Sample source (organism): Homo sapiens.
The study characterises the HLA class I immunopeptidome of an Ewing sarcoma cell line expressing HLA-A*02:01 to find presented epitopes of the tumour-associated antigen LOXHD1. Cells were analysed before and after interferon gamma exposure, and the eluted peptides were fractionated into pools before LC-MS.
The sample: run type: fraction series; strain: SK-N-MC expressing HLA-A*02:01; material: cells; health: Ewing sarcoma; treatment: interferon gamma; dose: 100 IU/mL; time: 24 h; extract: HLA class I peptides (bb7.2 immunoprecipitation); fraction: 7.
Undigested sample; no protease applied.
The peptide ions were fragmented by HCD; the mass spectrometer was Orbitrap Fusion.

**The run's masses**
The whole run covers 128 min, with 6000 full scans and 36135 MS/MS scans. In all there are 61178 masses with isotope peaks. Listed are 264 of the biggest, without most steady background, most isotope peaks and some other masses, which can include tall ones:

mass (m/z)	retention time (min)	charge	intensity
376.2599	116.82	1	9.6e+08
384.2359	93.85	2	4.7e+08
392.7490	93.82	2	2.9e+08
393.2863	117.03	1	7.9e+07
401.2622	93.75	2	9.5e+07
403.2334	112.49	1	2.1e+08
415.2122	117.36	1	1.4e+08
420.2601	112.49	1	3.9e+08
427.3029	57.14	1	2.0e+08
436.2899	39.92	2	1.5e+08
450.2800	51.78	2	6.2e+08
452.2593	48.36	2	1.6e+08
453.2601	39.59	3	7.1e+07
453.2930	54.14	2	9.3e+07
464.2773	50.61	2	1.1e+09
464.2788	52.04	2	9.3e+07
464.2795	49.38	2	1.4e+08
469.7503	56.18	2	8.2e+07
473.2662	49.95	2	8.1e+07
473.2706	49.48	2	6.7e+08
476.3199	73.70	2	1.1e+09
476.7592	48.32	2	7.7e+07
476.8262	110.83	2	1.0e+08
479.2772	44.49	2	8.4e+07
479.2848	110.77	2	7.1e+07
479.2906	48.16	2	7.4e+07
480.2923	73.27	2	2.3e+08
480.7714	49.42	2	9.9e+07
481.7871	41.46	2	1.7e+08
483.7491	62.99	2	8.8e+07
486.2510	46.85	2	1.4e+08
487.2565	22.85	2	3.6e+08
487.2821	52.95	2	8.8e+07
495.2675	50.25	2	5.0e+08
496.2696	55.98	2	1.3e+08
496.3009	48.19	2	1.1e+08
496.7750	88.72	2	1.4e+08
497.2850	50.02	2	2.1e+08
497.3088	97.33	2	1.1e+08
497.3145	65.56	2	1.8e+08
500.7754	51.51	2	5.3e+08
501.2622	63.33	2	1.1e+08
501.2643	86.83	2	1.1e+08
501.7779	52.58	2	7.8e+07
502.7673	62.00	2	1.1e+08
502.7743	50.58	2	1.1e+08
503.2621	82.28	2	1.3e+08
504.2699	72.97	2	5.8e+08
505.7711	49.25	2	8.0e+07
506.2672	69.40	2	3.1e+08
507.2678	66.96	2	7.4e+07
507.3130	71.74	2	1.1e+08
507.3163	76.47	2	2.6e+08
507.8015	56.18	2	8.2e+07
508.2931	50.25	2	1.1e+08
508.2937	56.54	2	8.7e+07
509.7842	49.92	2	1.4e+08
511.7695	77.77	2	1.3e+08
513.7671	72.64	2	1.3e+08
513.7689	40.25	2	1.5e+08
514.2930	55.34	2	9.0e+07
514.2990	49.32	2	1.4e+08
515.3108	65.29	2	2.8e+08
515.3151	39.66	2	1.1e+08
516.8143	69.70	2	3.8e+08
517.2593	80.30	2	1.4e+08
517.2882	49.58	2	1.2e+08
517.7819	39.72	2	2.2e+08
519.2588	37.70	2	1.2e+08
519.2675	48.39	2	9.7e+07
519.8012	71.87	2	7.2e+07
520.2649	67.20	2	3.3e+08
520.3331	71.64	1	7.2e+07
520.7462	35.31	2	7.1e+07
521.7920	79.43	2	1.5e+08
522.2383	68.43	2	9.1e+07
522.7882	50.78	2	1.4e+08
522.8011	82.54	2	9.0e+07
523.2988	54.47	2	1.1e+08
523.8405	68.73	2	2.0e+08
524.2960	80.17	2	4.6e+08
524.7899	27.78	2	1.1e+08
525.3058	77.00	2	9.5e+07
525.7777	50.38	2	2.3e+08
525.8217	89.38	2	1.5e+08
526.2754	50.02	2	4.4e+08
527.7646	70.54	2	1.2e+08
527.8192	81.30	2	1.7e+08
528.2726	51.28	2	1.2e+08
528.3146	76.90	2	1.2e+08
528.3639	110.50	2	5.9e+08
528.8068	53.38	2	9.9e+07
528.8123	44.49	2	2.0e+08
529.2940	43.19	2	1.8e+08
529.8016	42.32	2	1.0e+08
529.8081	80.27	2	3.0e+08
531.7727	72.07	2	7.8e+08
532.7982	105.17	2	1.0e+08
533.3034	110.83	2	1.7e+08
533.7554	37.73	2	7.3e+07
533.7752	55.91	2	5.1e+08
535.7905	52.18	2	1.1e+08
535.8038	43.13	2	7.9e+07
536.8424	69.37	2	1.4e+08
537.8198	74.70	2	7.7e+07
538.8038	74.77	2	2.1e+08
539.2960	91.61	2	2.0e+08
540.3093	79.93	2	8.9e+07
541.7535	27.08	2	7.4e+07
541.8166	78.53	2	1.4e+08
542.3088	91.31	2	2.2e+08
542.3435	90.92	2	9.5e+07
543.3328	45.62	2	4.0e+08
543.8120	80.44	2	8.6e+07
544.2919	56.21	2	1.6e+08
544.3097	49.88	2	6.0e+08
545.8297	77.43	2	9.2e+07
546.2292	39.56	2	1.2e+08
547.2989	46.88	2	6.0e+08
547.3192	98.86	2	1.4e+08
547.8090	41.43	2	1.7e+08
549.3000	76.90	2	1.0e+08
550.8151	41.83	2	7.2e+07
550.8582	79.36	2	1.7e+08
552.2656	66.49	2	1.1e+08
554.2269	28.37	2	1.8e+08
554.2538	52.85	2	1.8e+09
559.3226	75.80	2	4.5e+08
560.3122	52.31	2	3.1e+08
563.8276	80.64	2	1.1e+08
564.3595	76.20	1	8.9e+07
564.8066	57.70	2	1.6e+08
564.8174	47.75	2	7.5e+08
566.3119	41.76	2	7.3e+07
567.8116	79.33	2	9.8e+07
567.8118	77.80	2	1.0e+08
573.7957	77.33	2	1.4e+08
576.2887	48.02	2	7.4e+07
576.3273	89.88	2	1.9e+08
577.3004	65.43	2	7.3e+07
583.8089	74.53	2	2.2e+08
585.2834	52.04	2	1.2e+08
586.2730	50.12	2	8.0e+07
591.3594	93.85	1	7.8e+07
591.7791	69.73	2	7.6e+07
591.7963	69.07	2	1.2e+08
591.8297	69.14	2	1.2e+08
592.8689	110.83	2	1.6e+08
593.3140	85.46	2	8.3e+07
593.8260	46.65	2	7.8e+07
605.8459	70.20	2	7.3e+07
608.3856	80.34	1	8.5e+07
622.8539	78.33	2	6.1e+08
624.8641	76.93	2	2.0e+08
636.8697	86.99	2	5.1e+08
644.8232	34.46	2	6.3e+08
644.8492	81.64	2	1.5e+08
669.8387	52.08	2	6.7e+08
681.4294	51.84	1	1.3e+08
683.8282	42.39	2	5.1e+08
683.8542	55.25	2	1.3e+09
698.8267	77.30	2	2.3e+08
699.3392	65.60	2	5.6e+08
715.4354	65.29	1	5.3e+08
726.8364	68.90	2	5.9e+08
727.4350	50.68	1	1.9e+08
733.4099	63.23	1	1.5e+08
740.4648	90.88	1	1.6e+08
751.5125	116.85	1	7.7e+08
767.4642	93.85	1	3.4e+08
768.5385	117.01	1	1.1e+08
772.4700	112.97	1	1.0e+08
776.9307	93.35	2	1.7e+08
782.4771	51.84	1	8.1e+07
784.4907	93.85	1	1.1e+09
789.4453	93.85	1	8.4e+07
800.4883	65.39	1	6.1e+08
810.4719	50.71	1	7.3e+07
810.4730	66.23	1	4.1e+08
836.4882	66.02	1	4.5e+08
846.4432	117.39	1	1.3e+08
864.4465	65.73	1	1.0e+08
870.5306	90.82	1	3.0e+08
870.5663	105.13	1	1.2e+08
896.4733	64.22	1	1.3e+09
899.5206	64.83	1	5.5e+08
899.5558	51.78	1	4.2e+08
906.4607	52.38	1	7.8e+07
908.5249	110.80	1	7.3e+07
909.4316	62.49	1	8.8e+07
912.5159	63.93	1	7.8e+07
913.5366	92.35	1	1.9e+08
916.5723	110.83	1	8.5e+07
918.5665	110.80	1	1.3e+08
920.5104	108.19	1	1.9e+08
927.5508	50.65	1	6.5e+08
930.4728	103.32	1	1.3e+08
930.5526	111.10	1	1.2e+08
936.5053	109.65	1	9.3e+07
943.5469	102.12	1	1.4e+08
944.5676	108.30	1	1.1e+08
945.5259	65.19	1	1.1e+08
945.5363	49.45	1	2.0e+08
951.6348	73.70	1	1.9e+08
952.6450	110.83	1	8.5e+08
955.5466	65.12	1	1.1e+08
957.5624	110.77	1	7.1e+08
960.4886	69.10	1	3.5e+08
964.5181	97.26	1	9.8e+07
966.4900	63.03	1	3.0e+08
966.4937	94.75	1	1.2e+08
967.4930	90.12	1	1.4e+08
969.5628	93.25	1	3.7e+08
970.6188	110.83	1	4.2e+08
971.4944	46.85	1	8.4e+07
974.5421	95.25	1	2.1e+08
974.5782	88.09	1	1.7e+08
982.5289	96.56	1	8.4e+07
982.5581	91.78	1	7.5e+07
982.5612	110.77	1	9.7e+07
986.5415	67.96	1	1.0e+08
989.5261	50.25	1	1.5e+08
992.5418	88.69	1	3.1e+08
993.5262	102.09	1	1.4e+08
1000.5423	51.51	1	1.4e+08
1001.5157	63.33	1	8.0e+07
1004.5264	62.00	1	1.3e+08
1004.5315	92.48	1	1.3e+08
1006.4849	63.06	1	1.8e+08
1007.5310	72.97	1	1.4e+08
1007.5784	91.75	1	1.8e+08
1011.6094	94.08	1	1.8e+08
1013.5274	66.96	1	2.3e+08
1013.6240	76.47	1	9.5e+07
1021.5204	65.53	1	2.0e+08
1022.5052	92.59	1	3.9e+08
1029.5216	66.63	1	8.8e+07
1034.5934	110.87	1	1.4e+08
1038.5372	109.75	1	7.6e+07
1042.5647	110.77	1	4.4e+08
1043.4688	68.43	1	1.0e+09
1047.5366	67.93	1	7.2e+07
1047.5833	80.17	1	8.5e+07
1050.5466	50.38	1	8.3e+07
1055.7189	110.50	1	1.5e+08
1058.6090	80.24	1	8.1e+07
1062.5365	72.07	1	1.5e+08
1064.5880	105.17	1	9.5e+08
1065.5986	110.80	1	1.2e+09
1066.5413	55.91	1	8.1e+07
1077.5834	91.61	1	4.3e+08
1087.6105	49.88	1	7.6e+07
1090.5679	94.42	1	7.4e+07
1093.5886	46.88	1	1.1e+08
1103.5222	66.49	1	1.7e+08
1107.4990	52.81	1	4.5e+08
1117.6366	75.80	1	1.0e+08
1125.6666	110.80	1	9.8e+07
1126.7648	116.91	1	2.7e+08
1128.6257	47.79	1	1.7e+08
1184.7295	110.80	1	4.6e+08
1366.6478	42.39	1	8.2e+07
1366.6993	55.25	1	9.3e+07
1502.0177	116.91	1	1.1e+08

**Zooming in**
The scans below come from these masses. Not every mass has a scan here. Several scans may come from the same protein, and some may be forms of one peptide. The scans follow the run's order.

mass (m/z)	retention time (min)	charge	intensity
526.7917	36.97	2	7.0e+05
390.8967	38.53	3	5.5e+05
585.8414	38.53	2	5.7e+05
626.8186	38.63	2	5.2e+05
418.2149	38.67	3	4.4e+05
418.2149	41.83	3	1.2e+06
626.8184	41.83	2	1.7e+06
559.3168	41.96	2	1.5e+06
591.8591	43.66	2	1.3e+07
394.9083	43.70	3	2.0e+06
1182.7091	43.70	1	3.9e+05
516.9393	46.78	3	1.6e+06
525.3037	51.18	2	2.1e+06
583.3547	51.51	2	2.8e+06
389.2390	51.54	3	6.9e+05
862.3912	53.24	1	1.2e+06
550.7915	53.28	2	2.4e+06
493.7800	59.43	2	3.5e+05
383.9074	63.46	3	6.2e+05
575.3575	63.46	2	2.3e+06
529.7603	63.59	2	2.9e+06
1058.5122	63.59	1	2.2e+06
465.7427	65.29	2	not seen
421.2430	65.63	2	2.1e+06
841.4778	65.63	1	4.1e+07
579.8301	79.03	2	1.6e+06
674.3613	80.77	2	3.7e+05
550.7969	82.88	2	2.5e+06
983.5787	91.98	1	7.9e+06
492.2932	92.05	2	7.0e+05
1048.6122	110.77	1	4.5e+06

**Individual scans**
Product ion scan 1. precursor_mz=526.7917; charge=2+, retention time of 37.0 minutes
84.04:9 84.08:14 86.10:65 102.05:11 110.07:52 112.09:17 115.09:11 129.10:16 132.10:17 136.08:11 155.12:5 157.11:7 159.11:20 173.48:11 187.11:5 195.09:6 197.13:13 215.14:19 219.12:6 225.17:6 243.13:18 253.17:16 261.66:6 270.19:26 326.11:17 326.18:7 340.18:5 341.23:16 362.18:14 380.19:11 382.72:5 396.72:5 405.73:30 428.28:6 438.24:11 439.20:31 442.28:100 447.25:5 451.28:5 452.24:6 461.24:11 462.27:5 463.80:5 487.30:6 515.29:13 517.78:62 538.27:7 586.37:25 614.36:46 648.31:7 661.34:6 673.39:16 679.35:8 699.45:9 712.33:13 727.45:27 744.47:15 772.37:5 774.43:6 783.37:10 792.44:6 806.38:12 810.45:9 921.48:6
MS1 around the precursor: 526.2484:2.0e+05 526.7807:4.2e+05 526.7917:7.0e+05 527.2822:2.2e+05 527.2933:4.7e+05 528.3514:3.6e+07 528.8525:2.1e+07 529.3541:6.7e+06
Candidate sequences:
1. ELHGKNLEL (confident)
Protein: Transforming acidic coiled-coil-containing protein 3 (TACC3, Q9Y6A5)
Peak assignments: 132.10 y1, 673.39 y6, 810.45 y7, 405.73 y7 2+, 462.27 y8 2+, 243.13 b2, 380.19 b3, 679.35 b6, 340.18 b6 2+, 792.44 b7, 396.72 b7 2+, 921.48 b8, 461.24 b8 2+, 362.18 b3-H2O, 661.34 b6-H2O, 774.43 b7-H2O, 452.24 b8-H2O 2+, 102.05 a1, 215.14 a2, 517.78 precursor-H2O 2+, 84.04 E-H2O immonium, 84.08 K-NH3 immonium, 86.10 L/I immonium, 110.07 H immonium

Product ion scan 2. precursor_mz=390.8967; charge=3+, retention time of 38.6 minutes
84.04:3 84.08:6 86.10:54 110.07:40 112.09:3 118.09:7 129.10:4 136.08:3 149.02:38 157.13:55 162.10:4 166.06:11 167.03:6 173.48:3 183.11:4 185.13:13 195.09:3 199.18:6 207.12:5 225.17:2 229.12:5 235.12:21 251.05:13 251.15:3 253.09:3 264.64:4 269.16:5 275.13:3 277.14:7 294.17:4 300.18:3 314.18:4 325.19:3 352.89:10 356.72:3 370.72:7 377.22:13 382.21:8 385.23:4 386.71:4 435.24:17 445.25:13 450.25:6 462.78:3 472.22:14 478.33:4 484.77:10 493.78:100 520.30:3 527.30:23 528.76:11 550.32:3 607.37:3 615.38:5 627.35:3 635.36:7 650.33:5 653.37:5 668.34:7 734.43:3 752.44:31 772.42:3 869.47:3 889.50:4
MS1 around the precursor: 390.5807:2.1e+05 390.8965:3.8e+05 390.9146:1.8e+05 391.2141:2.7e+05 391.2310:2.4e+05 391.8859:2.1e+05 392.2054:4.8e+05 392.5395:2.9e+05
Candidate sequences:
1. ALPHHRVIEV (confident)
Protein: BOS complex subunit NOMO1 (NOMO1, Q15155) (or a close relative)
Peak assignments: 118.09 y1, 615.38 y5, 752.44 y6, 889.50 y7, 445.25 y7 2+, 493.78 y8 2+, 550.32 y9 2+, 185.13 b2, 462.78 b8 2+, 527.30 b9 2+, 229.12 y2-H2O, 734.43 y6-H2O, 484.77 y8-H2O 2+, 157.13 a2, 207.12 PH-CO internal, 235.12 PH internal, 275.13 HH internal, 294.17 HR internal, 627.35 PHHRV internal, 84.04 E-H2O immonium, 86.10 L/I immonium, 110.07 H immonium, 112.09 R-NH3 immonium

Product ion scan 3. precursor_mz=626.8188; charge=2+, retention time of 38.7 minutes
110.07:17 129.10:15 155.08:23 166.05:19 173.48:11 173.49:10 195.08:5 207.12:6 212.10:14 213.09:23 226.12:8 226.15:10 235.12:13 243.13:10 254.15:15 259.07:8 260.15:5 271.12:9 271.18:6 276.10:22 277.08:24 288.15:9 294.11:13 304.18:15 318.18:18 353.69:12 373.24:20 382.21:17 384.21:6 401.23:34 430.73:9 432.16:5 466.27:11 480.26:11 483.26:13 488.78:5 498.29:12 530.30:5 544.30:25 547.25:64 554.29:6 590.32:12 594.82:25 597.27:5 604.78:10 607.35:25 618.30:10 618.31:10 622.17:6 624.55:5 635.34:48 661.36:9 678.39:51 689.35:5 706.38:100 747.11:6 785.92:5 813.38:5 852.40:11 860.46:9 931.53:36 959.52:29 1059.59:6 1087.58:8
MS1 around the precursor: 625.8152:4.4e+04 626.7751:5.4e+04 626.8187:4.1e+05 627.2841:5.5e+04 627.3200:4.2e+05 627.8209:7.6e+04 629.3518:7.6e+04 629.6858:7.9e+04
Candidate sequences:
1. RMLPHAPGVQM[+15.9949] (confident)
Protein: Histone deacetylase 1 (HDAC1, Q13547) (or a close relative)
Peak assignments: 166.05 y1, 294.11 y2, 547.25 y5, 618.30 y6, 852.40 y8, 288.15 b2, 401.23 b3, 498.29 b4, 635.34 b5, 318.18 b5 2+, 706.38 b6, 353.69 b6 2+, 860.46 b8, 430.73 b8 2+, 959.52 b9, 480.26 b9 2+, 1087.58 b10, 544.30 b10 2+, 276.10 y2-H2O, 277.08 y2-NH3, 483.26 y5-CH4SO, 554.29 y6-CH4SO, 271.12 b2-NH3, 384.21 b3-NH3, 689.35 b6-NH3, 260.15 a2, 373.24 a3, 607.35 a5, 678.39 a6, 931.53 a9, 1059.59 a10, 594.82 precursor-CH4SO 2+, 618.31 precursor-NH3 2+, 155.08 PG internal, 207.12 PH-CO internal, 226.12 APG internal, 235.12 PH internal, 254.15 PGV internal, 382.21 PGVQ internal, 110.07 H immonium

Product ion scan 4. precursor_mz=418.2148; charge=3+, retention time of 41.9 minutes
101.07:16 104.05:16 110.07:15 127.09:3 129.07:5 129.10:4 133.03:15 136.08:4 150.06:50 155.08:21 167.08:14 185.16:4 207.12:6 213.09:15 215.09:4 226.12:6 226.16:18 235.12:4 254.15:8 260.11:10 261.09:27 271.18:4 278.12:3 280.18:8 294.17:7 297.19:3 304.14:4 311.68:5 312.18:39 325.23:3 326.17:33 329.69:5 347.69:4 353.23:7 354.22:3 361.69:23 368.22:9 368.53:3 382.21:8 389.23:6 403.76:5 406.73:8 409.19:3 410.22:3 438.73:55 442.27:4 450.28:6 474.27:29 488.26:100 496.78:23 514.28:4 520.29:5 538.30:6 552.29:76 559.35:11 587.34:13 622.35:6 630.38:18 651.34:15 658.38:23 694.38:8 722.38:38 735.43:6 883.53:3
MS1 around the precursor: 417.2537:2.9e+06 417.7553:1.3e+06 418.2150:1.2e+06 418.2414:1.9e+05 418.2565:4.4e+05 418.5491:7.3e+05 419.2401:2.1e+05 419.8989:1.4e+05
Candidate sequences:
1. RM[+15.9949]LPHAPGVQM (confident)
Protein: Histone deacetylase 1 (HDAC1, Q13547) (or a close relative)
Peak assignments: 150.06 y1, 278.12 y2, 304.14 b2, 514.28 b4, 651.34 b5, 326.17 b5 2+, 722.38 b6, 361.69 b6 2+, 410.22 b7 2+, 438.73 b8 2+, 488.26 b9 2+, 552.29 b10 2+, 260.11 y2-H2O, 261.09 y2-NH3, 353.23 b3-CH4SO, 450.28 b4-CH4SO, 587.34 b5-CH4SO, 658.38 b6-CH4SO, 389.23 a3, 694.38 a6, 127.09 PG-CO internal, 155.08 PG internal, 207.12 PH-CO internal, 226.12 APG internal, 235.12 PH internal, 254.15 PGV internal, 382.21 PGVQ internal, 101.07 Q immonium, 104.05 M immonium, 110.07 H immonium

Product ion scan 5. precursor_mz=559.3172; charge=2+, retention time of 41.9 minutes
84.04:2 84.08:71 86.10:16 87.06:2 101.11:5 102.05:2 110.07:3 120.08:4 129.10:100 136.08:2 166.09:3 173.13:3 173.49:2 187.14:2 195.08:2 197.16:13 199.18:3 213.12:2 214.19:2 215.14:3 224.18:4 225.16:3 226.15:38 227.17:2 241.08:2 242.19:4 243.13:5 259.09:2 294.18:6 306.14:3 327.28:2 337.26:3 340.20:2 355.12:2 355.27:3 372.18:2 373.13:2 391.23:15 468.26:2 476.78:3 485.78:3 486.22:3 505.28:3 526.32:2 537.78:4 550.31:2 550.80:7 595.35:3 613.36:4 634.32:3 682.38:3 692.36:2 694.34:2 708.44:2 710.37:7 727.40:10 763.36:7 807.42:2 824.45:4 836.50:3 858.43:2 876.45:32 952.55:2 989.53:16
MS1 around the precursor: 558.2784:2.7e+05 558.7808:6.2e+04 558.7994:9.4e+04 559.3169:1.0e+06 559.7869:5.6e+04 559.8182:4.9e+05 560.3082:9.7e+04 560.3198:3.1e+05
Candidate sequences:
1. KILEENPKF (confident)
Protein: Outer kinetochore KNL1 complex subunit KNL1 (KNL1, Q8NG31)
Peak assignments: 166.09 y1, 294.18 y2, 391.23 y3, 505.28 y4, 634.32 y5, 763.36 y6, 876.45 y7, 989.53 y8, 242.19 b2, 355.27 b3, 613.36 b5, 727.40 b6, 824.45 b7, 952.55 b8, 476.78 b8 2+, 858.43 y7-H2O, 224.18 b2-H2O, 225.16 b2-NH3, 337.26 b3-H2O, 710.37 b6-NH3, 807.42 b7-NH3, 468.26 b8-NH3 2+, 101.11 a1, 214.19 a2, 327.28 a3, 550.31 precursor-H2O 2+, 550.80 precursor-NH3 2+, 340.20 NPK internal, 355.12 EEN-H2O internal, 372.18 LEE internal, 373.13 EEN internal, 486.22 LEEN internal, 84.04 E-H2O immonium, 84.08 K-NH3 immonium, 86.10 L/I immonium, 87.06 N immonium, 102.05 E immonium, 120.08 F immonium

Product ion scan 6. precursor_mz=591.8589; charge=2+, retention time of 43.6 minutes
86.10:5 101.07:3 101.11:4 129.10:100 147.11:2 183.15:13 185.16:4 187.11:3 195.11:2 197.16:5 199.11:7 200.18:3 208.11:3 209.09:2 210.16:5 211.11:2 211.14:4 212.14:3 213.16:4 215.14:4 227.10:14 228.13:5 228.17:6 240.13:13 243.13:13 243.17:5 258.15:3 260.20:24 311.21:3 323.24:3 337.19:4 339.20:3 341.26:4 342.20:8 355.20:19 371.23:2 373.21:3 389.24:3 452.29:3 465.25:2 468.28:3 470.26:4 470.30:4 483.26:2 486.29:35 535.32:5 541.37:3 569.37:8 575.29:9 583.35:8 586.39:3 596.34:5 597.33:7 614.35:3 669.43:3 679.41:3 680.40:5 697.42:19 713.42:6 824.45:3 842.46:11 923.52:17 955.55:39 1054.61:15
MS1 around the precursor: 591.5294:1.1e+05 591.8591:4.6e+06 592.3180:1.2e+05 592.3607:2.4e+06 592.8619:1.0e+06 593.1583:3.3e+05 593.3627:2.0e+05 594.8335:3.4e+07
Candidate sequences:
1. KVLEVQPEKL (confident)
Protein: Pumilio homolog 3 (PUM3, Q15397)
Peak assignments: 260.20 y2, 389.24 y3, 486.29 y4, 614.35 y5, 713.42 y6, 842.46 y7, 955.55 y8, 1054.61 y9, 228.17 b2, 341.26 b3, 470.30 b4, 569.37 b5, 697.42 b6, 923.52 b8, 243.17 y2-NH3, 371.23 y3-H2O, 468.28 y4-H2O, 596.34 y5-H2O, 597.33 y5-NH3, 824.45 y7-H2O, 210.16 b2-H2O, 211.14 b2-NH3, 323.24 b3-H2O, 452.29 b4-H2O, 679.41 b6-H2O, 680.40 b6-NH3, 101.11 a1, 200.18 a2, 541.37 a5, 669.43 a6, 583.35 precursor-NH3 2+, 185.16 VL-CO internal, 199.11 PE-CO internal, 209.09 PE-H2O internal, 213.16 VL internal, 215.14 LE-CO internal, 227.10 PE internal, 228.13 VQ internal, 240.13 EK-H2O internal, 243.13 LE internal, 258.15 EK internal, 337.19 PEK-H2O internal, 342.20 VLE internal, 355.20 PEK internal, 470.26 LEVQ internal, 483.26 QPEK internal, 86.10 L/I immonium, 101.07 Q immonium

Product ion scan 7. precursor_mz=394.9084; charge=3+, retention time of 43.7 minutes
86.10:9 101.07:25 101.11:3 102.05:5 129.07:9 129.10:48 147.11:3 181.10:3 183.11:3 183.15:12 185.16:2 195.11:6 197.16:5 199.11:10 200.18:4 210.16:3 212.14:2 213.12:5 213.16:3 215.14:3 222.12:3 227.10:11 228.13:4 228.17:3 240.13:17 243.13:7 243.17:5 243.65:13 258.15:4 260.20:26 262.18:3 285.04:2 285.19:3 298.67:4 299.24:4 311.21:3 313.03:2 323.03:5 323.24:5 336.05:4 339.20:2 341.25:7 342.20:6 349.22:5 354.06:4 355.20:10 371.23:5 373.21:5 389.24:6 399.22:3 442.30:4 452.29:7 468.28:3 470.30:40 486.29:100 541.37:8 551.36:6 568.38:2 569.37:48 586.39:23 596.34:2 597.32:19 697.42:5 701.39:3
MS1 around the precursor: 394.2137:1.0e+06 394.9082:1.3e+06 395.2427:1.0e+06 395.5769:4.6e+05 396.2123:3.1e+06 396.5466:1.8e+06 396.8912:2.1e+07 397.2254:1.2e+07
Same neutral mass as scan 6, at another charge and at about the same time. Shared peaks include that scan's b2, b3, b4, b5, b6, y2, y3 and y4.
Candidate sequences:
1. KVLEVQPEKL (confident)
Protein: Pumilio homolog 3 (PUM3, Q15397)
Peak assignments: 260.20 y2, 389.24 y3, 486.29 y4, 243.65 y4 2+, 228.17 b2, 341.25 b3, 470.30 b4, 569.37 b5, 285.19 b5 2+, 697.42 b6, 349.22 b6 2+, 243.17 y2-NH3, 371.23 y3-H2O, 468.28 y4-H2O, 596.34 y5-H2O, 597.32 y5-NH3, 298.67 y5-H2O 2+, 210.16 b2-H2O, 323.24 b3-H2O, 452.29 b4-H2O, 551.36 b5-H2O, 101.11 a1, 200.18 a2, 442.30 a4, 541.37 a5, 185.16 VL-CO internal, 199.11 PE-CO internal, 213.16 VL internal, 215.14 LE-CO internal, 227.10 PE internal, 228.13 VQ internal, 240.13 EK-H2O internal, 243.13 LE internal, 258.15 EK internal, 342.20 VLE internal, 355.20 PEK internal, 86.10 L/I immonium, 101.07 Q immonium, 102.05 E immonium

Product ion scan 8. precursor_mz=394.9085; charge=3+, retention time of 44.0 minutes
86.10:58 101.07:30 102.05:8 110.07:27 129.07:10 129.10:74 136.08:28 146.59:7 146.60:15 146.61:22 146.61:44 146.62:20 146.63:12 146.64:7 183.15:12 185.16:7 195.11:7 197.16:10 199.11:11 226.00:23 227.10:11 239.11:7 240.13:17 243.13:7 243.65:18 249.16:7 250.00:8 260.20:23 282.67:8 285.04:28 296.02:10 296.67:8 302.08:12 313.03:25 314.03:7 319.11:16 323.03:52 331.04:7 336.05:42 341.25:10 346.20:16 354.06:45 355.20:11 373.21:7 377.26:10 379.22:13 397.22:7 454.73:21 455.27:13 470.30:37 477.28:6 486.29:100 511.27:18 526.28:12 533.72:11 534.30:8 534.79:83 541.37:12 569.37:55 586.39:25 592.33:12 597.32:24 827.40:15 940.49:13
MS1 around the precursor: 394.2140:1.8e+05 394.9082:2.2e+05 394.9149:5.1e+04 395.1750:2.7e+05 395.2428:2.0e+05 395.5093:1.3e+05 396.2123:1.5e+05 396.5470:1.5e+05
Same precursor as scan 7 and at about the same time. The peaks in common include scan 7's b3, b4, b5, y2, y4 and y4 2+.
Candidate sequences:
1. KVLEVQPEKL (confident)
Protein: Pumilio homolog 3 (PUM3, Q15397)
Peak assignments: 260.20 y2, 486.29 y4, 243.65 y4 2+, 341.25 b3, 470.30 b4, 569.37 b5, 597.32 y5-NH3, 541.37 a5, 355.20 PEK internal, 86.10 L/I immonium, 101.07 Q immonium, 102.05 E immonium

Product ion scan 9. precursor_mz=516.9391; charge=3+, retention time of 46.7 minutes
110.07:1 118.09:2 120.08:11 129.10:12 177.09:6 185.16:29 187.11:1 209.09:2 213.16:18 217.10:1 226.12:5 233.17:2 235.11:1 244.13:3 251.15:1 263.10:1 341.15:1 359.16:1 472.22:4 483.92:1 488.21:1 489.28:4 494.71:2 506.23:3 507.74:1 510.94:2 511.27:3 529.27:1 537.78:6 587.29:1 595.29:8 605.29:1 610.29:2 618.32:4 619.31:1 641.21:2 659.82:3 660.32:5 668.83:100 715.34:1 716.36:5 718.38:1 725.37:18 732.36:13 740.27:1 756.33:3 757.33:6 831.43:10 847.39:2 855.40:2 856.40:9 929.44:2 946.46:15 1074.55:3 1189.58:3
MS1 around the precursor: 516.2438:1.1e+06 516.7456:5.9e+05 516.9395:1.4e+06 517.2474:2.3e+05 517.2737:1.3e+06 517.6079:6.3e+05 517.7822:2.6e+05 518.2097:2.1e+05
Candidate sequences:
1. VLFDKDVNERNTV (confident)
Protein: Signal transducer and activator of transcription 1-alpha/beta (STAT1, P42224)
Peak assignments: 118.09 y1, 489.28 y4, 618.32 y5, 732.36 y6, 831.43 y7, 946.46 y8, 1074.55 y9, 537.78 y9 2+, 1189.58 y10, 595.29 y10 2+, 668.83 y11 2+, 725.37 y12 2+, 483.92 y12 3+, 213.16 b2, 718.38 b6, 716.36 b12 2+, 715.34 y6-NH3, 929.44 y8-NH3, 529.27 y9-NH3 2+, 659.82 y11-H2O 2+, 660.32 y11-NH3 2+, 185.16 a2, 510.94 precursor-H2O 3+, 511.27 precursor-NH3 3+, 235.11 FD-CO internal, 244.13 DK internal, 263.10 FD internal, 359.16 DKD internal, 506.23 FDKD internal, 120.08 F immonium

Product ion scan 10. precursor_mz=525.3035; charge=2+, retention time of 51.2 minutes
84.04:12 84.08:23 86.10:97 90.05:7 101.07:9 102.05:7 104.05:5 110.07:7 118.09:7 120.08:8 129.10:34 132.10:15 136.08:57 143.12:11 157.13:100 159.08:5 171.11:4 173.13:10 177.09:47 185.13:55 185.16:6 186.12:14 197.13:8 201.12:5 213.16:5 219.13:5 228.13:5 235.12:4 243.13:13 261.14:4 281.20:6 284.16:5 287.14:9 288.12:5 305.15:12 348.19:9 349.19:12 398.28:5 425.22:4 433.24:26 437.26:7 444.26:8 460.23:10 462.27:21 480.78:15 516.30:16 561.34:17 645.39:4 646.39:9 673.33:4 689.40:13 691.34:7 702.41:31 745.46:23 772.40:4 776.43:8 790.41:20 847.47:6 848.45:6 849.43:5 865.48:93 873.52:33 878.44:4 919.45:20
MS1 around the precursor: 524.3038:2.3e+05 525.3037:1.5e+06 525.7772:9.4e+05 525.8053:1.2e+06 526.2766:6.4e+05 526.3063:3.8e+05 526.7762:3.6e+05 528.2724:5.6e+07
Candidate sequences:
1. ALYGKLVQSA (confident)
Protein: Outer kinetochore KNL1 complex subunit KNL1 (KNL1, Q8NG31)
Peak assignments: 90.05 y1, 177.09 y2, 305.15 y3, 645.39 y6, 702.41 y7, 865.48 y8, 433.24 y8 2+, 185.13 b2, 348.19 b3, 646.39 b6, 745.46 b7, 873.52 b8, 437.26 b8 2+, 480.78 b9 2+, 159.08 y2-H2O, 287.14 y3-H2O, 288.12 y3-NH3, 847.47 y8-H2O, 848.45 y8-NH3, 157.13 a2, 516.30 precursor-H2O 2+, 185.16 LV-CO internal, 186.12 GK internal, 213.16 LV internal, 228.13 VQ internal, 349.19 YGK internal, 398.28 GKLV internal, 462.27 LYGK internal, 84.04 Q-NH3 immonium, 84.08 K-NH3 immonium, 86.10 L/I immonium, 101.07 Q immonium, 136.08 Y immonium

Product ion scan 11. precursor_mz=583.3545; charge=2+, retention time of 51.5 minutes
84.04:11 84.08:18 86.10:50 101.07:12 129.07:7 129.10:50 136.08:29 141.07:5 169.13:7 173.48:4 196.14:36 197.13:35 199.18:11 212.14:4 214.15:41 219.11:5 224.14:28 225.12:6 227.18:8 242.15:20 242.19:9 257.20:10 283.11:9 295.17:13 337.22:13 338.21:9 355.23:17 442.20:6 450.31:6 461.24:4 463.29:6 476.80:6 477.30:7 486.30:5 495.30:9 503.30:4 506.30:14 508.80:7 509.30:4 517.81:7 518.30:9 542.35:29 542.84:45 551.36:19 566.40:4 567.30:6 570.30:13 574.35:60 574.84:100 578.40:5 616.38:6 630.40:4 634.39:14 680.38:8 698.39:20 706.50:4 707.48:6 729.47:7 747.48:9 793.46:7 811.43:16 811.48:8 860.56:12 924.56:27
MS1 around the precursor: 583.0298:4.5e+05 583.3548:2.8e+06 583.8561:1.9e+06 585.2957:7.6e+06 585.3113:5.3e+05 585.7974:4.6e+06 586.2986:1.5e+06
Candidate sequences:
1. QLLLKKM[+15.9949]YL (confident)
Protein: Signal transducer and activator of transcription 1-alpha/beta (STAT1, P42224)
Peak assignments: 295.17 y2, 442.20 y3, 570.30 y4, 698.39 y5, 811.48 y6, 924.56 y7, 242.15 b2, 355.23 b3, 517.81 b8 2+, 506.30 y4-CH4SO, 634.39 y5-CH4SO, 747.48 y6-CH4SO, 860.56 y7-CH4SO, 224.14 b2-H2O, 225.12 b2-NH3, 337.22 b3-H2O, 338.21 b3-NH3, 450.31 b4-H2O, 578.40 b5-H2O, 706.50 b6-H2O, 707.48 b6-NH3, 508.80 b8-H2O 2+, 509.30 b8-NH3 2+, 101.07 a1, 214.15 a2, 551.36 precursor-CH4SO 2+, 574.35 precursor-H2O 2+, 574.84 precursor-NH3 2+, 199.18 LL-CO internal, 227.18 LL internal, 242.19 LK internal, 257.20 KK internal, 567.30 KKM[+15.9949]Y internal, 84.04 Q-NH3 immonium, 84.08 K-NH3 immonium, 86.10 L/I immonium, 136.08 Y immonium

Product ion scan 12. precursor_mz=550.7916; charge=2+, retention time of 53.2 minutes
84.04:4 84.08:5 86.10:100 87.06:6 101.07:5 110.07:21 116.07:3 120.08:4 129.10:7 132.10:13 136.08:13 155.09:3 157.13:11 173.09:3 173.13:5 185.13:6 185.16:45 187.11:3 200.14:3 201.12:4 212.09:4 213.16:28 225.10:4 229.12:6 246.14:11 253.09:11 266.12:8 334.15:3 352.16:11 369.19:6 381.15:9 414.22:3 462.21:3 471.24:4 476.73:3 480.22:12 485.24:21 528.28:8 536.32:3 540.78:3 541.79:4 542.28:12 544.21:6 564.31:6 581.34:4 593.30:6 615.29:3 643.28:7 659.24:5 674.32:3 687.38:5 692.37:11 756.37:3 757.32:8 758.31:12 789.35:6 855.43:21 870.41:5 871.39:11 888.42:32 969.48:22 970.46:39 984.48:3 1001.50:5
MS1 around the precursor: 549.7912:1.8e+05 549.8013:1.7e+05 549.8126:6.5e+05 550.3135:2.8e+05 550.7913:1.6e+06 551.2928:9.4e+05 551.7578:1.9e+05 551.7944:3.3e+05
Candidate sequences:
1. VLVDHQYNI (confident)
Protein: Tubulin--tyrosine ligase (TTL, Q8NG68)
Peak assignments: 132.10 y1, 246.14 y2, 674.32 y5, 789.35 y6, 888.42 y7, 1001.50 y8, 213.16 b2, 564.31 b5, 692.37 b6, 855.43 b7, 969.48 b8, 485.24 b8 2+, 229.12 y2-NH3, 870.41 y7-H2O, 871.39 y7-NH3, 984.48 y8-NH3, 476.73 b8-NH3 2+, 185.16 a2, 536.32 a5, 541.79 precursor-H2O 2+, 542.28 precursor-NH3 2+, 225.10 DH-CO internal, 253.09 DH internal, 266.12 HQ internal, 352.16 VDH internal, 381.15 DHQ internal, 480.22 VDHQ internal, 544.21 DHQY internal, 84.04 Q-NH3 immonium, 86.10 L/I immonium, 87.06 N immonium, 101.07 Q immonium, 110.07 H immonium, 136.08 Y immonium

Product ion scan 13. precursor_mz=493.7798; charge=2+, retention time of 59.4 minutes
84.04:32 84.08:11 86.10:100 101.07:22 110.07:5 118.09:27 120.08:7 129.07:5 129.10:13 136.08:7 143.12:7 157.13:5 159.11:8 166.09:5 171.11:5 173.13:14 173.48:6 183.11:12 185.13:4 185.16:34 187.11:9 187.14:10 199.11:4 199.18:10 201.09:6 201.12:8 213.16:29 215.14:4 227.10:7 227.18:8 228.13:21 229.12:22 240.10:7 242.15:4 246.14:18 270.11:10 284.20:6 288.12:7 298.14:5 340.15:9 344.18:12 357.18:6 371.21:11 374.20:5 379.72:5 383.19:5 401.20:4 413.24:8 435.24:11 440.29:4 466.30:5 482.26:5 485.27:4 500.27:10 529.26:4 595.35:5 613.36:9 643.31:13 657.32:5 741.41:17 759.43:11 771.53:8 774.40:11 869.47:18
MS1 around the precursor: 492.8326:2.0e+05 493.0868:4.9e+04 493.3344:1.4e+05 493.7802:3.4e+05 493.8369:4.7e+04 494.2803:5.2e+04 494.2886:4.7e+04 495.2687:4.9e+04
Candidate sequences:
1. IVAESLQQV (confident)
Protein: Signal transducer and activator of transcription 1-alpha/beta (STAT1, P42224)
Peak assignments: 118.09 y1, 246.14 y2, 374.20 y3, 774.40 y7, 213.16 b2, 284.20 b3, 413.24 b4, 500.27 b5, 613.36 b6, 741.41 b7, 869.47 b8, 228.13 y2-H2O, 229.12 y2-NH3, 357.18 y3-NH3, 482.26 b5-H2O, 595.35 b6-H2O, 185.16 a2, 485.27 precursor-NH3 2+, 143.12 VA-CO internal, 171.11 VA internal, 173.13 SL-CO internal, 183.11 SL-H2O internal, 201.09 AE internal, 201.12 SL internal, 242.15 LQ internal, 270.11 AES-H2O internal, 288.12 AES internal, 401.20 AESL internal, 84.04 E-H2O immonium, 86.10 L/I immonium, 101.07 Q immonium

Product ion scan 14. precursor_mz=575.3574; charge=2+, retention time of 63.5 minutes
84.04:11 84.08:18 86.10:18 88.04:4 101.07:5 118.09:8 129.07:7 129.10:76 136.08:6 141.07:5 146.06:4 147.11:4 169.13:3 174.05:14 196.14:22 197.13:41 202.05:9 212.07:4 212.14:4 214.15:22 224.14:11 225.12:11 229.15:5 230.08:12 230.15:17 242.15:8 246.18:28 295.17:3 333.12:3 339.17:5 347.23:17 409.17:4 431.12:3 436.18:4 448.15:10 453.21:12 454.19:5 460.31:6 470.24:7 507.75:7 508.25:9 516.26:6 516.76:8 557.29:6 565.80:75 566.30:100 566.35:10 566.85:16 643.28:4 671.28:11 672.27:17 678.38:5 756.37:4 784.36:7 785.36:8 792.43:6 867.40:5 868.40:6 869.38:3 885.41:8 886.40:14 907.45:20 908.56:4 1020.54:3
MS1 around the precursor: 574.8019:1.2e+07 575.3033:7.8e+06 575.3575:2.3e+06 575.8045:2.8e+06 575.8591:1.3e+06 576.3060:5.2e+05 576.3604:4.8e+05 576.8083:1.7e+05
Against scan 11, this peptide measures about 15.99 Da lighter. The peaks in common include scan 11's b2 and y2. Shifted by that mass: scan 11's y7 to 908.56.
Candidate sequences:
1. QLLLKKMYL (possible)
Protein: Signal transducer and activator of transcription 1-alpha/beta (STAT1, P42224), if the peptide is right
Peak assignments: 295.17 y2, 908.56 y7, 242.15 b2, 224.14 b2-H2O, 225.12 b2-NH3, 101.07 a1, 214.15 a2, 566.35 precursor-H2O 2+, 566.85 precursor-NH3 2+, 84.04 Q-NH3 immonium, 84.08 K-NH3 immonium, 86.10 L/I immonium, 136.08 Y immonium

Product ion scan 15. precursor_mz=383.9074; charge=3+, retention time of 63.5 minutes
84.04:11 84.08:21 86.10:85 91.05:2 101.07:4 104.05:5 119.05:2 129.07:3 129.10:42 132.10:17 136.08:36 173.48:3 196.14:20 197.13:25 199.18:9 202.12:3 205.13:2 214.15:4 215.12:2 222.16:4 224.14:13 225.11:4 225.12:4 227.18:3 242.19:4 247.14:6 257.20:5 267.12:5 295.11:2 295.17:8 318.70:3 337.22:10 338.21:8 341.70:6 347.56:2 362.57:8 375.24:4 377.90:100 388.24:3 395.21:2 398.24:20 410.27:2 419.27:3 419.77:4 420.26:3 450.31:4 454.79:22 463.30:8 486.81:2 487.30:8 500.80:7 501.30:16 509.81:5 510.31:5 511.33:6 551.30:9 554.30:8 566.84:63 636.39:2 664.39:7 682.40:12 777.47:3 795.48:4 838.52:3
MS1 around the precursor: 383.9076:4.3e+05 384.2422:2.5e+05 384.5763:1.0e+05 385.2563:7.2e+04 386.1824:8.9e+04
Relative to scan 11, this peptide measures about 15.99 Da lighter. Recurring here: that scan's y2. Moved by the same mass, divided by the ion's charge: that scan's b8 2+ to 509.81, y4 to 554.30, y5 to 682.40, y6 to 795.48.
Candidate sequences:
1. QLLLKKMYL (confident)
Protein: Signal transducer and activator of transcription 1-alpha/beta (STAT1, P42224)
Peak assignments: 132.10 y1, 295.17 y2, 554.30 y4, 682.40 y5, 341.70 y5 2+, 795.48 y6, 398.24 y6 2+, 454.79 y7 2+, 511.33 y8 2+, 509.81 b8 2+, 224.14 b2-H2O, 225.12 b2-NH3, 337.22 b3-H2O, 338.21 b3-NH3, 450.31 b4-H2O, 838.52 b7-NH3, 419.27 b7-H2O 2+, 419.77 b7-NH3 2+, 500.80 b8-H2O 2+, 501.30 b8-NH3 2+, 101.07 a1, 214.15 a2, 377.90 precursor-H2O 3+, 199.18 LL-CO internal, 227.18 LL internal, 242.19 LK internal, 257.20 KK internal, 267.12 MY-CO internal, 295.11 MY internal, 388.24 KKM internal, 551.30 KKMY internal, 84.04 Q-NH3 immonium, 84.08 K-NH3 immonium, 86.10 L/I immonium, 104.05 M immonium, 136.08 Y immonium, 510.31 b8 2+ 13C

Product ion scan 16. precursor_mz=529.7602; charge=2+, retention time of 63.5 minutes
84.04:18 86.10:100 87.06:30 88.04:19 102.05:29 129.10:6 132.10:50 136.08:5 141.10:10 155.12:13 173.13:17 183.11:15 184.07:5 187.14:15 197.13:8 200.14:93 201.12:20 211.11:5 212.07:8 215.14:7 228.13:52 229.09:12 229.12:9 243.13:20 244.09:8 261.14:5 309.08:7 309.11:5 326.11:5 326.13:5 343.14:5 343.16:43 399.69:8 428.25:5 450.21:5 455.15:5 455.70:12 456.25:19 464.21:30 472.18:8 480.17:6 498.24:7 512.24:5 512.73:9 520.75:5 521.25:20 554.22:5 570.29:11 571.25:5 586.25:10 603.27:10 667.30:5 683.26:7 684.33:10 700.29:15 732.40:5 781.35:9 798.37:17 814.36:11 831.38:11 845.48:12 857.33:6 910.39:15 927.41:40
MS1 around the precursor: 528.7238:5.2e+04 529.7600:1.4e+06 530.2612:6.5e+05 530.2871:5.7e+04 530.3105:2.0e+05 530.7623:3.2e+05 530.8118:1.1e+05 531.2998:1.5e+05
Candidate sequences:
1. NIDINNNEL (confident)
Protein: Outer kinetochore KNL1 complex subunit KNL1 (KNL1, Q8NG31)
Peak assignments: 132.10 y1, 261.14 y2, 603.27 y5, 831.38 y7, 228.13 b2, 343.16 b3, 456.25 b4, 570.29 b5, 684.33 b6, 798.37 b7, 927.41 b8, 243.13 y2-H2O, 586.25 y5-NH3, 814.36 y7-NH3, 211.11 b2-NH3, 326.13 b3-NH3, 667.30 b6-NH3, 781.35 b7-NH3, 910.39 b8-NH3, 87.06 a1, 200.14 a2, 428.25 a4, 520.75 precursor-H2O 2+, 521.25 precursor-NH3 2+, 201.12 ID-CO internal, 229.09 NN internal, 229.12 ID internal, 244.09 NE internal, 343.14 NNN internal, 472.18 NNNE internal, 84.04 E-H2O immonium, 86.10 L/I immonium, 88.04 D immonium, 102.05 E immonium

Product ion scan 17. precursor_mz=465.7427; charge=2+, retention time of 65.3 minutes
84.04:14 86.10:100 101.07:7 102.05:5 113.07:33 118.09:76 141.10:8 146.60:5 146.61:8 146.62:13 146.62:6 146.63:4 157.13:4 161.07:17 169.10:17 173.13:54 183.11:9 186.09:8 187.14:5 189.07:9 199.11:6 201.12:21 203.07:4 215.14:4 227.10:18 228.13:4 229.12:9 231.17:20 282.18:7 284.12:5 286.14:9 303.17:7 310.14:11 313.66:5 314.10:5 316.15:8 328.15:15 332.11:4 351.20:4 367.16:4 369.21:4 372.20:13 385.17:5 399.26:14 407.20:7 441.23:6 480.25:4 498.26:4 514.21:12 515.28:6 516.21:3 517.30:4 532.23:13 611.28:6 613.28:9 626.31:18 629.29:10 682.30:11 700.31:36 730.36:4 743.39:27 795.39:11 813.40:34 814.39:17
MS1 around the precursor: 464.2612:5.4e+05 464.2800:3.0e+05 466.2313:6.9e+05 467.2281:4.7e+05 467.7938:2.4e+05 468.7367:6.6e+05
Candidate sequences:
1. SIDSEPALV (probable)
Protein: BOS complex subunit NOMO1 (NOMO1, Q15155) (or a close relative)
Peak assignments: 118.09 y1, 231.17 y2, 399.26 y4, 730.36 y7, 201.12 b2, 316.15 b3, 532.23 b5, 700.31 b7, 813.40 b8, 183.11 b2-H2O, 385.17 b4-H2O, 514.21 b5-H2O, 682.30 b7-H2O, 795.39 b8-H2O, 173.13 a2, 141.10 PA-CO internal, 169.10 PA internal, 199.11 EP-CO internal, 203.07 DS internal, 227.10 EP internal, 229.12 ID internal, 282.18 PAL internal, 314.10 DSE-H2O internal, 332.11 DSE internal, 84.04 E-H2O immonium, 86.10 L/I immonium, 102.05 E immonium
Likely interfering peptide: GMPETLGQV [z=2] - 189.07 b2, 303.17 y3, 516.21 b5, 517.30 y5, 629.29 b6, 743.39 y7

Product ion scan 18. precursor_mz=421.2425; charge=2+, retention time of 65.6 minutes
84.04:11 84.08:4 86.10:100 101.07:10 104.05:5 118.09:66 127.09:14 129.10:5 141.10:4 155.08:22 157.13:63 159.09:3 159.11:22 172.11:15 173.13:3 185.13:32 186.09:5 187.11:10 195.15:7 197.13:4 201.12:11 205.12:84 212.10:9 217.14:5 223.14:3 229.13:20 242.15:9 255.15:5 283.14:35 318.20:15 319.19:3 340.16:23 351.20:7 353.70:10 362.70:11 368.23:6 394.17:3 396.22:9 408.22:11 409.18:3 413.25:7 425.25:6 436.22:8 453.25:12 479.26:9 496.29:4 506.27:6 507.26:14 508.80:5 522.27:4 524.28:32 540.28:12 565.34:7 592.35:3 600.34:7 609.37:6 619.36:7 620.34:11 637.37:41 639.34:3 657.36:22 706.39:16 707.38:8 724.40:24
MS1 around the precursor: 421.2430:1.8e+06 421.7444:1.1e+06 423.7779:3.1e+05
Candidate sequences:
1. ALGPGQISV (probable)
Protein: snRNA-activating protein complex subunit 4 (SNAPC4, Q5SXM2)
Peak assignments: 118.09 y1, 205.12 y2, 318.20 y3, 600.34 y6, 657.36 y7, 185.13 b2, 242.15 b3, 396.22 b5, 524.28 b6, 637.37 b7, 724.40 b8, 187.11 y2-H2O, 639.34 y7-H2O, 506.27 b6-H2O, 507.26 b6-NH3, 619.36 b7-H2O, 620.34 b7-NH3, 706.39 b8-H2O, 157.13 a2, 368.23 a5, 496.29 a6, 609.37 a7, 127.09 GP-CO internal, 155.08 GP internal, 173.13 IS-CO internal, 186.09 GQ internal, 201.12 IS internal, 212.10 GPG internal, 283.14 PGQ internal, 340.16 GPGQ internal, 84.04 Q-NH3 immonium, 86.10 L/I immonium, 101.07 Q immonium

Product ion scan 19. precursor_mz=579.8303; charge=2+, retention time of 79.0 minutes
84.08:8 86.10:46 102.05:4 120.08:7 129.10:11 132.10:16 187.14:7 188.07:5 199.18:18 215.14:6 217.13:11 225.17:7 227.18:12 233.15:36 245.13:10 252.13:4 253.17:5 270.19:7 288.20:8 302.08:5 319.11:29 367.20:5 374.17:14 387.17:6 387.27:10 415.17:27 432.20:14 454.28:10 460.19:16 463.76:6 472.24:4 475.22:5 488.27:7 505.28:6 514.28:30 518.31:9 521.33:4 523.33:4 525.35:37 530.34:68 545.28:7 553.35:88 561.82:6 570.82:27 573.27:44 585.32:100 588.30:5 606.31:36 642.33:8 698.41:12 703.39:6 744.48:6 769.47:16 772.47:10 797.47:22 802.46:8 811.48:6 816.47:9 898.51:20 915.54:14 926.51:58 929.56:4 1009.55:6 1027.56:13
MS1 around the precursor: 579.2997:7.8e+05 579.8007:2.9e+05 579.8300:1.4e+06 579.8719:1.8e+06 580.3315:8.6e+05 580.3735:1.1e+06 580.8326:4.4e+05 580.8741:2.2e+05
Candidate sequences:
1. RLPSVPFETI (confident)
Protein: Protein argonaute-2 (AGO2, Q9UKV8)
Peak assignments: 132.10 y1, 233.15 y2, 606.31 y5, 270.19 b2, 454.28 b4, 553.35 b5, 797.47 b7, 926.51 b8, 463.76 b8 2+, 1027.56 b9, 514.28 b9 2+, 215.14 y2-H2O, 588.30 y5-H2O, 253.17 b2-NH3, 1009.55 b9-H2O, 505.28 b9-H2O 2+, 525.35 a5, 769.47 a7, 898.51 a8, 570.82 precursor-H2O 2+, 374.17 PFE internal, 475.22 PFET internal, 86.10 L/I immonium, 102.05 E immonium, 120.08 F immonium

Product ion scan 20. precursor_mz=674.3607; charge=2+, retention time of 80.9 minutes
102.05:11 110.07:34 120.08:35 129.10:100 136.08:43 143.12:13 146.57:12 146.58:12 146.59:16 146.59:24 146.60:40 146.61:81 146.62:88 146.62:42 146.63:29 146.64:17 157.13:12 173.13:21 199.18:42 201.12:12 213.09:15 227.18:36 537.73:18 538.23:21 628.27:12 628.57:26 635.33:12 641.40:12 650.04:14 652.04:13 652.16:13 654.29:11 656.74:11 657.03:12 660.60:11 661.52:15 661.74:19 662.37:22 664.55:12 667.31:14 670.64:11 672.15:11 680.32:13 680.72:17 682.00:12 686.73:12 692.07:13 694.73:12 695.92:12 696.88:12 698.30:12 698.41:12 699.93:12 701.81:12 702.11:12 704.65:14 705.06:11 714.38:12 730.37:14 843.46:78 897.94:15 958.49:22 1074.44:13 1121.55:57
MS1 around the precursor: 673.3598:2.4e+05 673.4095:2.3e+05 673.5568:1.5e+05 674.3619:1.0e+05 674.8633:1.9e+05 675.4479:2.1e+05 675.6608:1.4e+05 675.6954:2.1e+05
Candidate sequences: unknown

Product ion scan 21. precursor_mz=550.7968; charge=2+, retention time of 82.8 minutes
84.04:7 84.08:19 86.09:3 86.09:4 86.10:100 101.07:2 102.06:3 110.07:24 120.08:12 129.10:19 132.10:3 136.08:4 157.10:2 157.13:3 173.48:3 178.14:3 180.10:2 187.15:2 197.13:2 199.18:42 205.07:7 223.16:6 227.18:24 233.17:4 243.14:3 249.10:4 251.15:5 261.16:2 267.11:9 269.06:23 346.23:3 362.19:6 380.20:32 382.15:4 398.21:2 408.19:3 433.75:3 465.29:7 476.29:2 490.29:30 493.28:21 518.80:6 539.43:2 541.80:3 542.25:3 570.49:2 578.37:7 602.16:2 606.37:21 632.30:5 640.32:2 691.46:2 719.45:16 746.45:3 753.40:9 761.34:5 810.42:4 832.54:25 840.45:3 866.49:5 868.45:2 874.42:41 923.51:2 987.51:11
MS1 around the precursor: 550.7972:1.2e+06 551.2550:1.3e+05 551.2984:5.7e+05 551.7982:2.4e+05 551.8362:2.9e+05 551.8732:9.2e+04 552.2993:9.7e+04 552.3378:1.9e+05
Candidate sequences:
1. ILLEHIIM[+15.9949]C (confident)
Protein: MAU2 chromatid cohesion factor homolog (MAU2, Q9Y6X3)
Peak assignments: 269.06 y2, 382.15 y3, 632.30 y5, 761.34 y6, 874.42 y7, 987.51 y8, 227.18 b2, 606.37 b5, 719.45 b6, 832.54 b7, 490.29 b8 2+, 205.07 y2-CH4SO, 810.42 y7-CH4SO, 923.51 y8-CH4SO, 199.18 a2, 578.37 a5, 691.46 a6, 518.80 precursor-CH4SO 2+, 541.80 precursor-H2O 2+, 223.16 HI-CO internal, 243.14 LE internal, 249.10 EH-H2O internal, 251.15 HI internal, 267.11 EH internal, 362.19 LEH-H2O internal, 380.20 LEH internal, 493.28 LLEH internal, 84.04 E-H2O immonium, 86.10 L/I immonium, 102.06 E immonium, 110.07 H immonium

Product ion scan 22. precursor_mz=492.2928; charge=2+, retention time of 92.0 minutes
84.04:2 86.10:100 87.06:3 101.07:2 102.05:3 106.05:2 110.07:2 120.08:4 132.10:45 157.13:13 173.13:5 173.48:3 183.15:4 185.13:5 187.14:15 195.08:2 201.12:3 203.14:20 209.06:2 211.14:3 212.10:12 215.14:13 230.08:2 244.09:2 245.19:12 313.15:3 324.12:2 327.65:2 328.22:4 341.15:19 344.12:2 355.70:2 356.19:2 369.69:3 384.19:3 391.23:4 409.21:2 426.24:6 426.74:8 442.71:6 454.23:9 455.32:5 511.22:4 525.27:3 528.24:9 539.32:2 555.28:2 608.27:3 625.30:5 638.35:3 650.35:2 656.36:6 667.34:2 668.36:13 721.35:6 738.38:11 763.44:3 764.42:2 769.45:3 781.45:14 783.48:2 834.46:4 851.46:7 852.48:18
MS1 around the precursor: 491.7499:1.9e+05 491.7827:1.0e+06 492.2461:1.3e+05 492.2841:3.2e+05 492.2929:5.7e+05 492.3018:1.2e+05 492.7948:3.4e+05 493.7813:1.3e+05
Candidate sequences:
1. TLLPNEIAI (confident)
Protein: Outer kinetochore KNL1 complex subunit KNL1 (KNL1, Q8NG31)
Peak assignments: 132.10 y1, 203.14 y2, 656.36 y6, 769.45 y7, 215.14 b2, 328.22 b3, 539.32 b5, 668.36 b6, 781.45 b7, 852.48 b8, 185.13 y2-H2O, 638.35 y6-H2O, 650.35 b6-H2O, 763.44 b7-H2O, 764.42 b7-NH3, 187.14 a2, 183.15 LP-CO internal, 211.14 LP internal, 212.10 PN internal, 244.09 NE internal, 341.15 PNE internal, 454.23 LPNE internal, 525.27 PNEIA internal, 84.04 E-H2O immonium, 86.10 L/I immonium, 87.06 N immonium, 102.05 E immonium

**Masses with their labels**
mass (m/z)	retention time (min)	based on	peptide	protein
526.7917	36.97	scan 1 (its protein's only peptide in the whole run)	ELHGKNLEL	TACC3 (rests on one peptide)
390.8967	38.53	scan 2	ALPHHRVIEV	NOMO1 (or a close relative)
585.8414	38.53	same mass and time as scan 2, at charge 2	ALPHHRVIEV	NOMO1 (or a close relative)
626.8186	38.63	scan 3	RMLPHAPGVQM[+15.9949]	HDAC1 (or a close relative)
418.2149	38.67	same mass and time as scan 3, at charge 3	RMLPHAPGVQM[+15.9949]	HDAC1 (or a close relative)
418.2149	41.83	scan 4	RM[+15.9949]LPHAPGVQM	HDAC1 (or a close relative)
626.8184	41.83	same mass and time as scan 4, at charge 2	RM[+15.9949]LPHAPGVQM	HDAC1 (or a close relative)
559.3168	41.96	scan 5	KILEENPKF	KNL1
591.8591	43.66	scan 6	KVLEVQPEKL	PUM3
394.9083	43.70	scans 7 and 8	KVLEVQPEKL	PUM3
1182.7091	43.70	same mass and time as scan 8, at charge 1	KVLEVQPEKL	PUM3
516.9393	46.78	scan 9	VLFDKDVNERNTV	STAT1
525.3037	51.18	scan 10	ALYGKLVQSA	KNL1
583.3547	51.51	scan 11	QLLLKKM[+15.9949]YL	STAT1
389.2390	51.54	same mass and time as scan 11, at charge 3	QLLLKKM[+15.9949]YL	STAT1
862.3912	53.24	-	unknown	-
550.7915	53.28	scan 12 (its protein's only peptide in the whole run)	VLVDHQYNI	TTL (rests on one peptide)
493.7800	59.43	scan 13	IVAESLQQV	STAT1
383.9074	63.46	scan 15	QLLLKKMYL	STAT1
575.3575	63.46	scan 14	QLLLKKMYL (uncertain)	STAT1, if the peptide is right
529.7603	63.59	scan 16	NIDINNNEL	KNL1
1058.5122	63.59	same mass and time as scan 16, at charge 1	NIDINNNEL	KNL1
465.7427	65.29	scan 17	SIDSEPALV	NOMO1 (or a close relative)
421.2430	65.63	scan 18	ALGPGQISV	SNAPC4
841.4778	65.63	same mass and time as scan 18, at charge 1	ALGPGQISV	SNAPC4
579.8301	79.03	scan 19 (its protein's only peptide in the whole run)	RLPSVPFETI	AGO2 (rests on one peptide)
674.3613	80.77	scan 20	unknown	-
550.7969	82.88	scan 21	ILLEHIIM[+15.9949]C	MAU2
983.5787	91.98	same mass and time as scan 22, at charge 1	TLLPNEIAI	KNL1
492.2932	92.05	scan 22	TLLPNEIAI	KNL1
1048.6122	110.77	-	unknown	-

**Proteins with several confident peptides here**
- Scans 2 and 17: 2 peptides of BOS complex subunit NOMO1 (NOMO1, Q15155). These scans cover residues 687-695 and 1029-1038 of its 1222 residues. Each could also come from a close relative.
- Scans 5, 10, 16 and 22: 4 peptides of Outer kinetochore KNL1 complex subunit KNL1 (KNL1, Q8NG31). These scans cover residues 1166-1174, 1207-1215, 2018-2027 and 2257-2265 of its 2342 residues.
- Scans 9, 11, 13 and 15: 3 peptides of Signal transducer and activator of transcription 1-alpha/beta (STAT1, P42224). These scans cover residues 196-204, 265-273 and 362-374 of its 750 residues. Scan 14 may belong here too.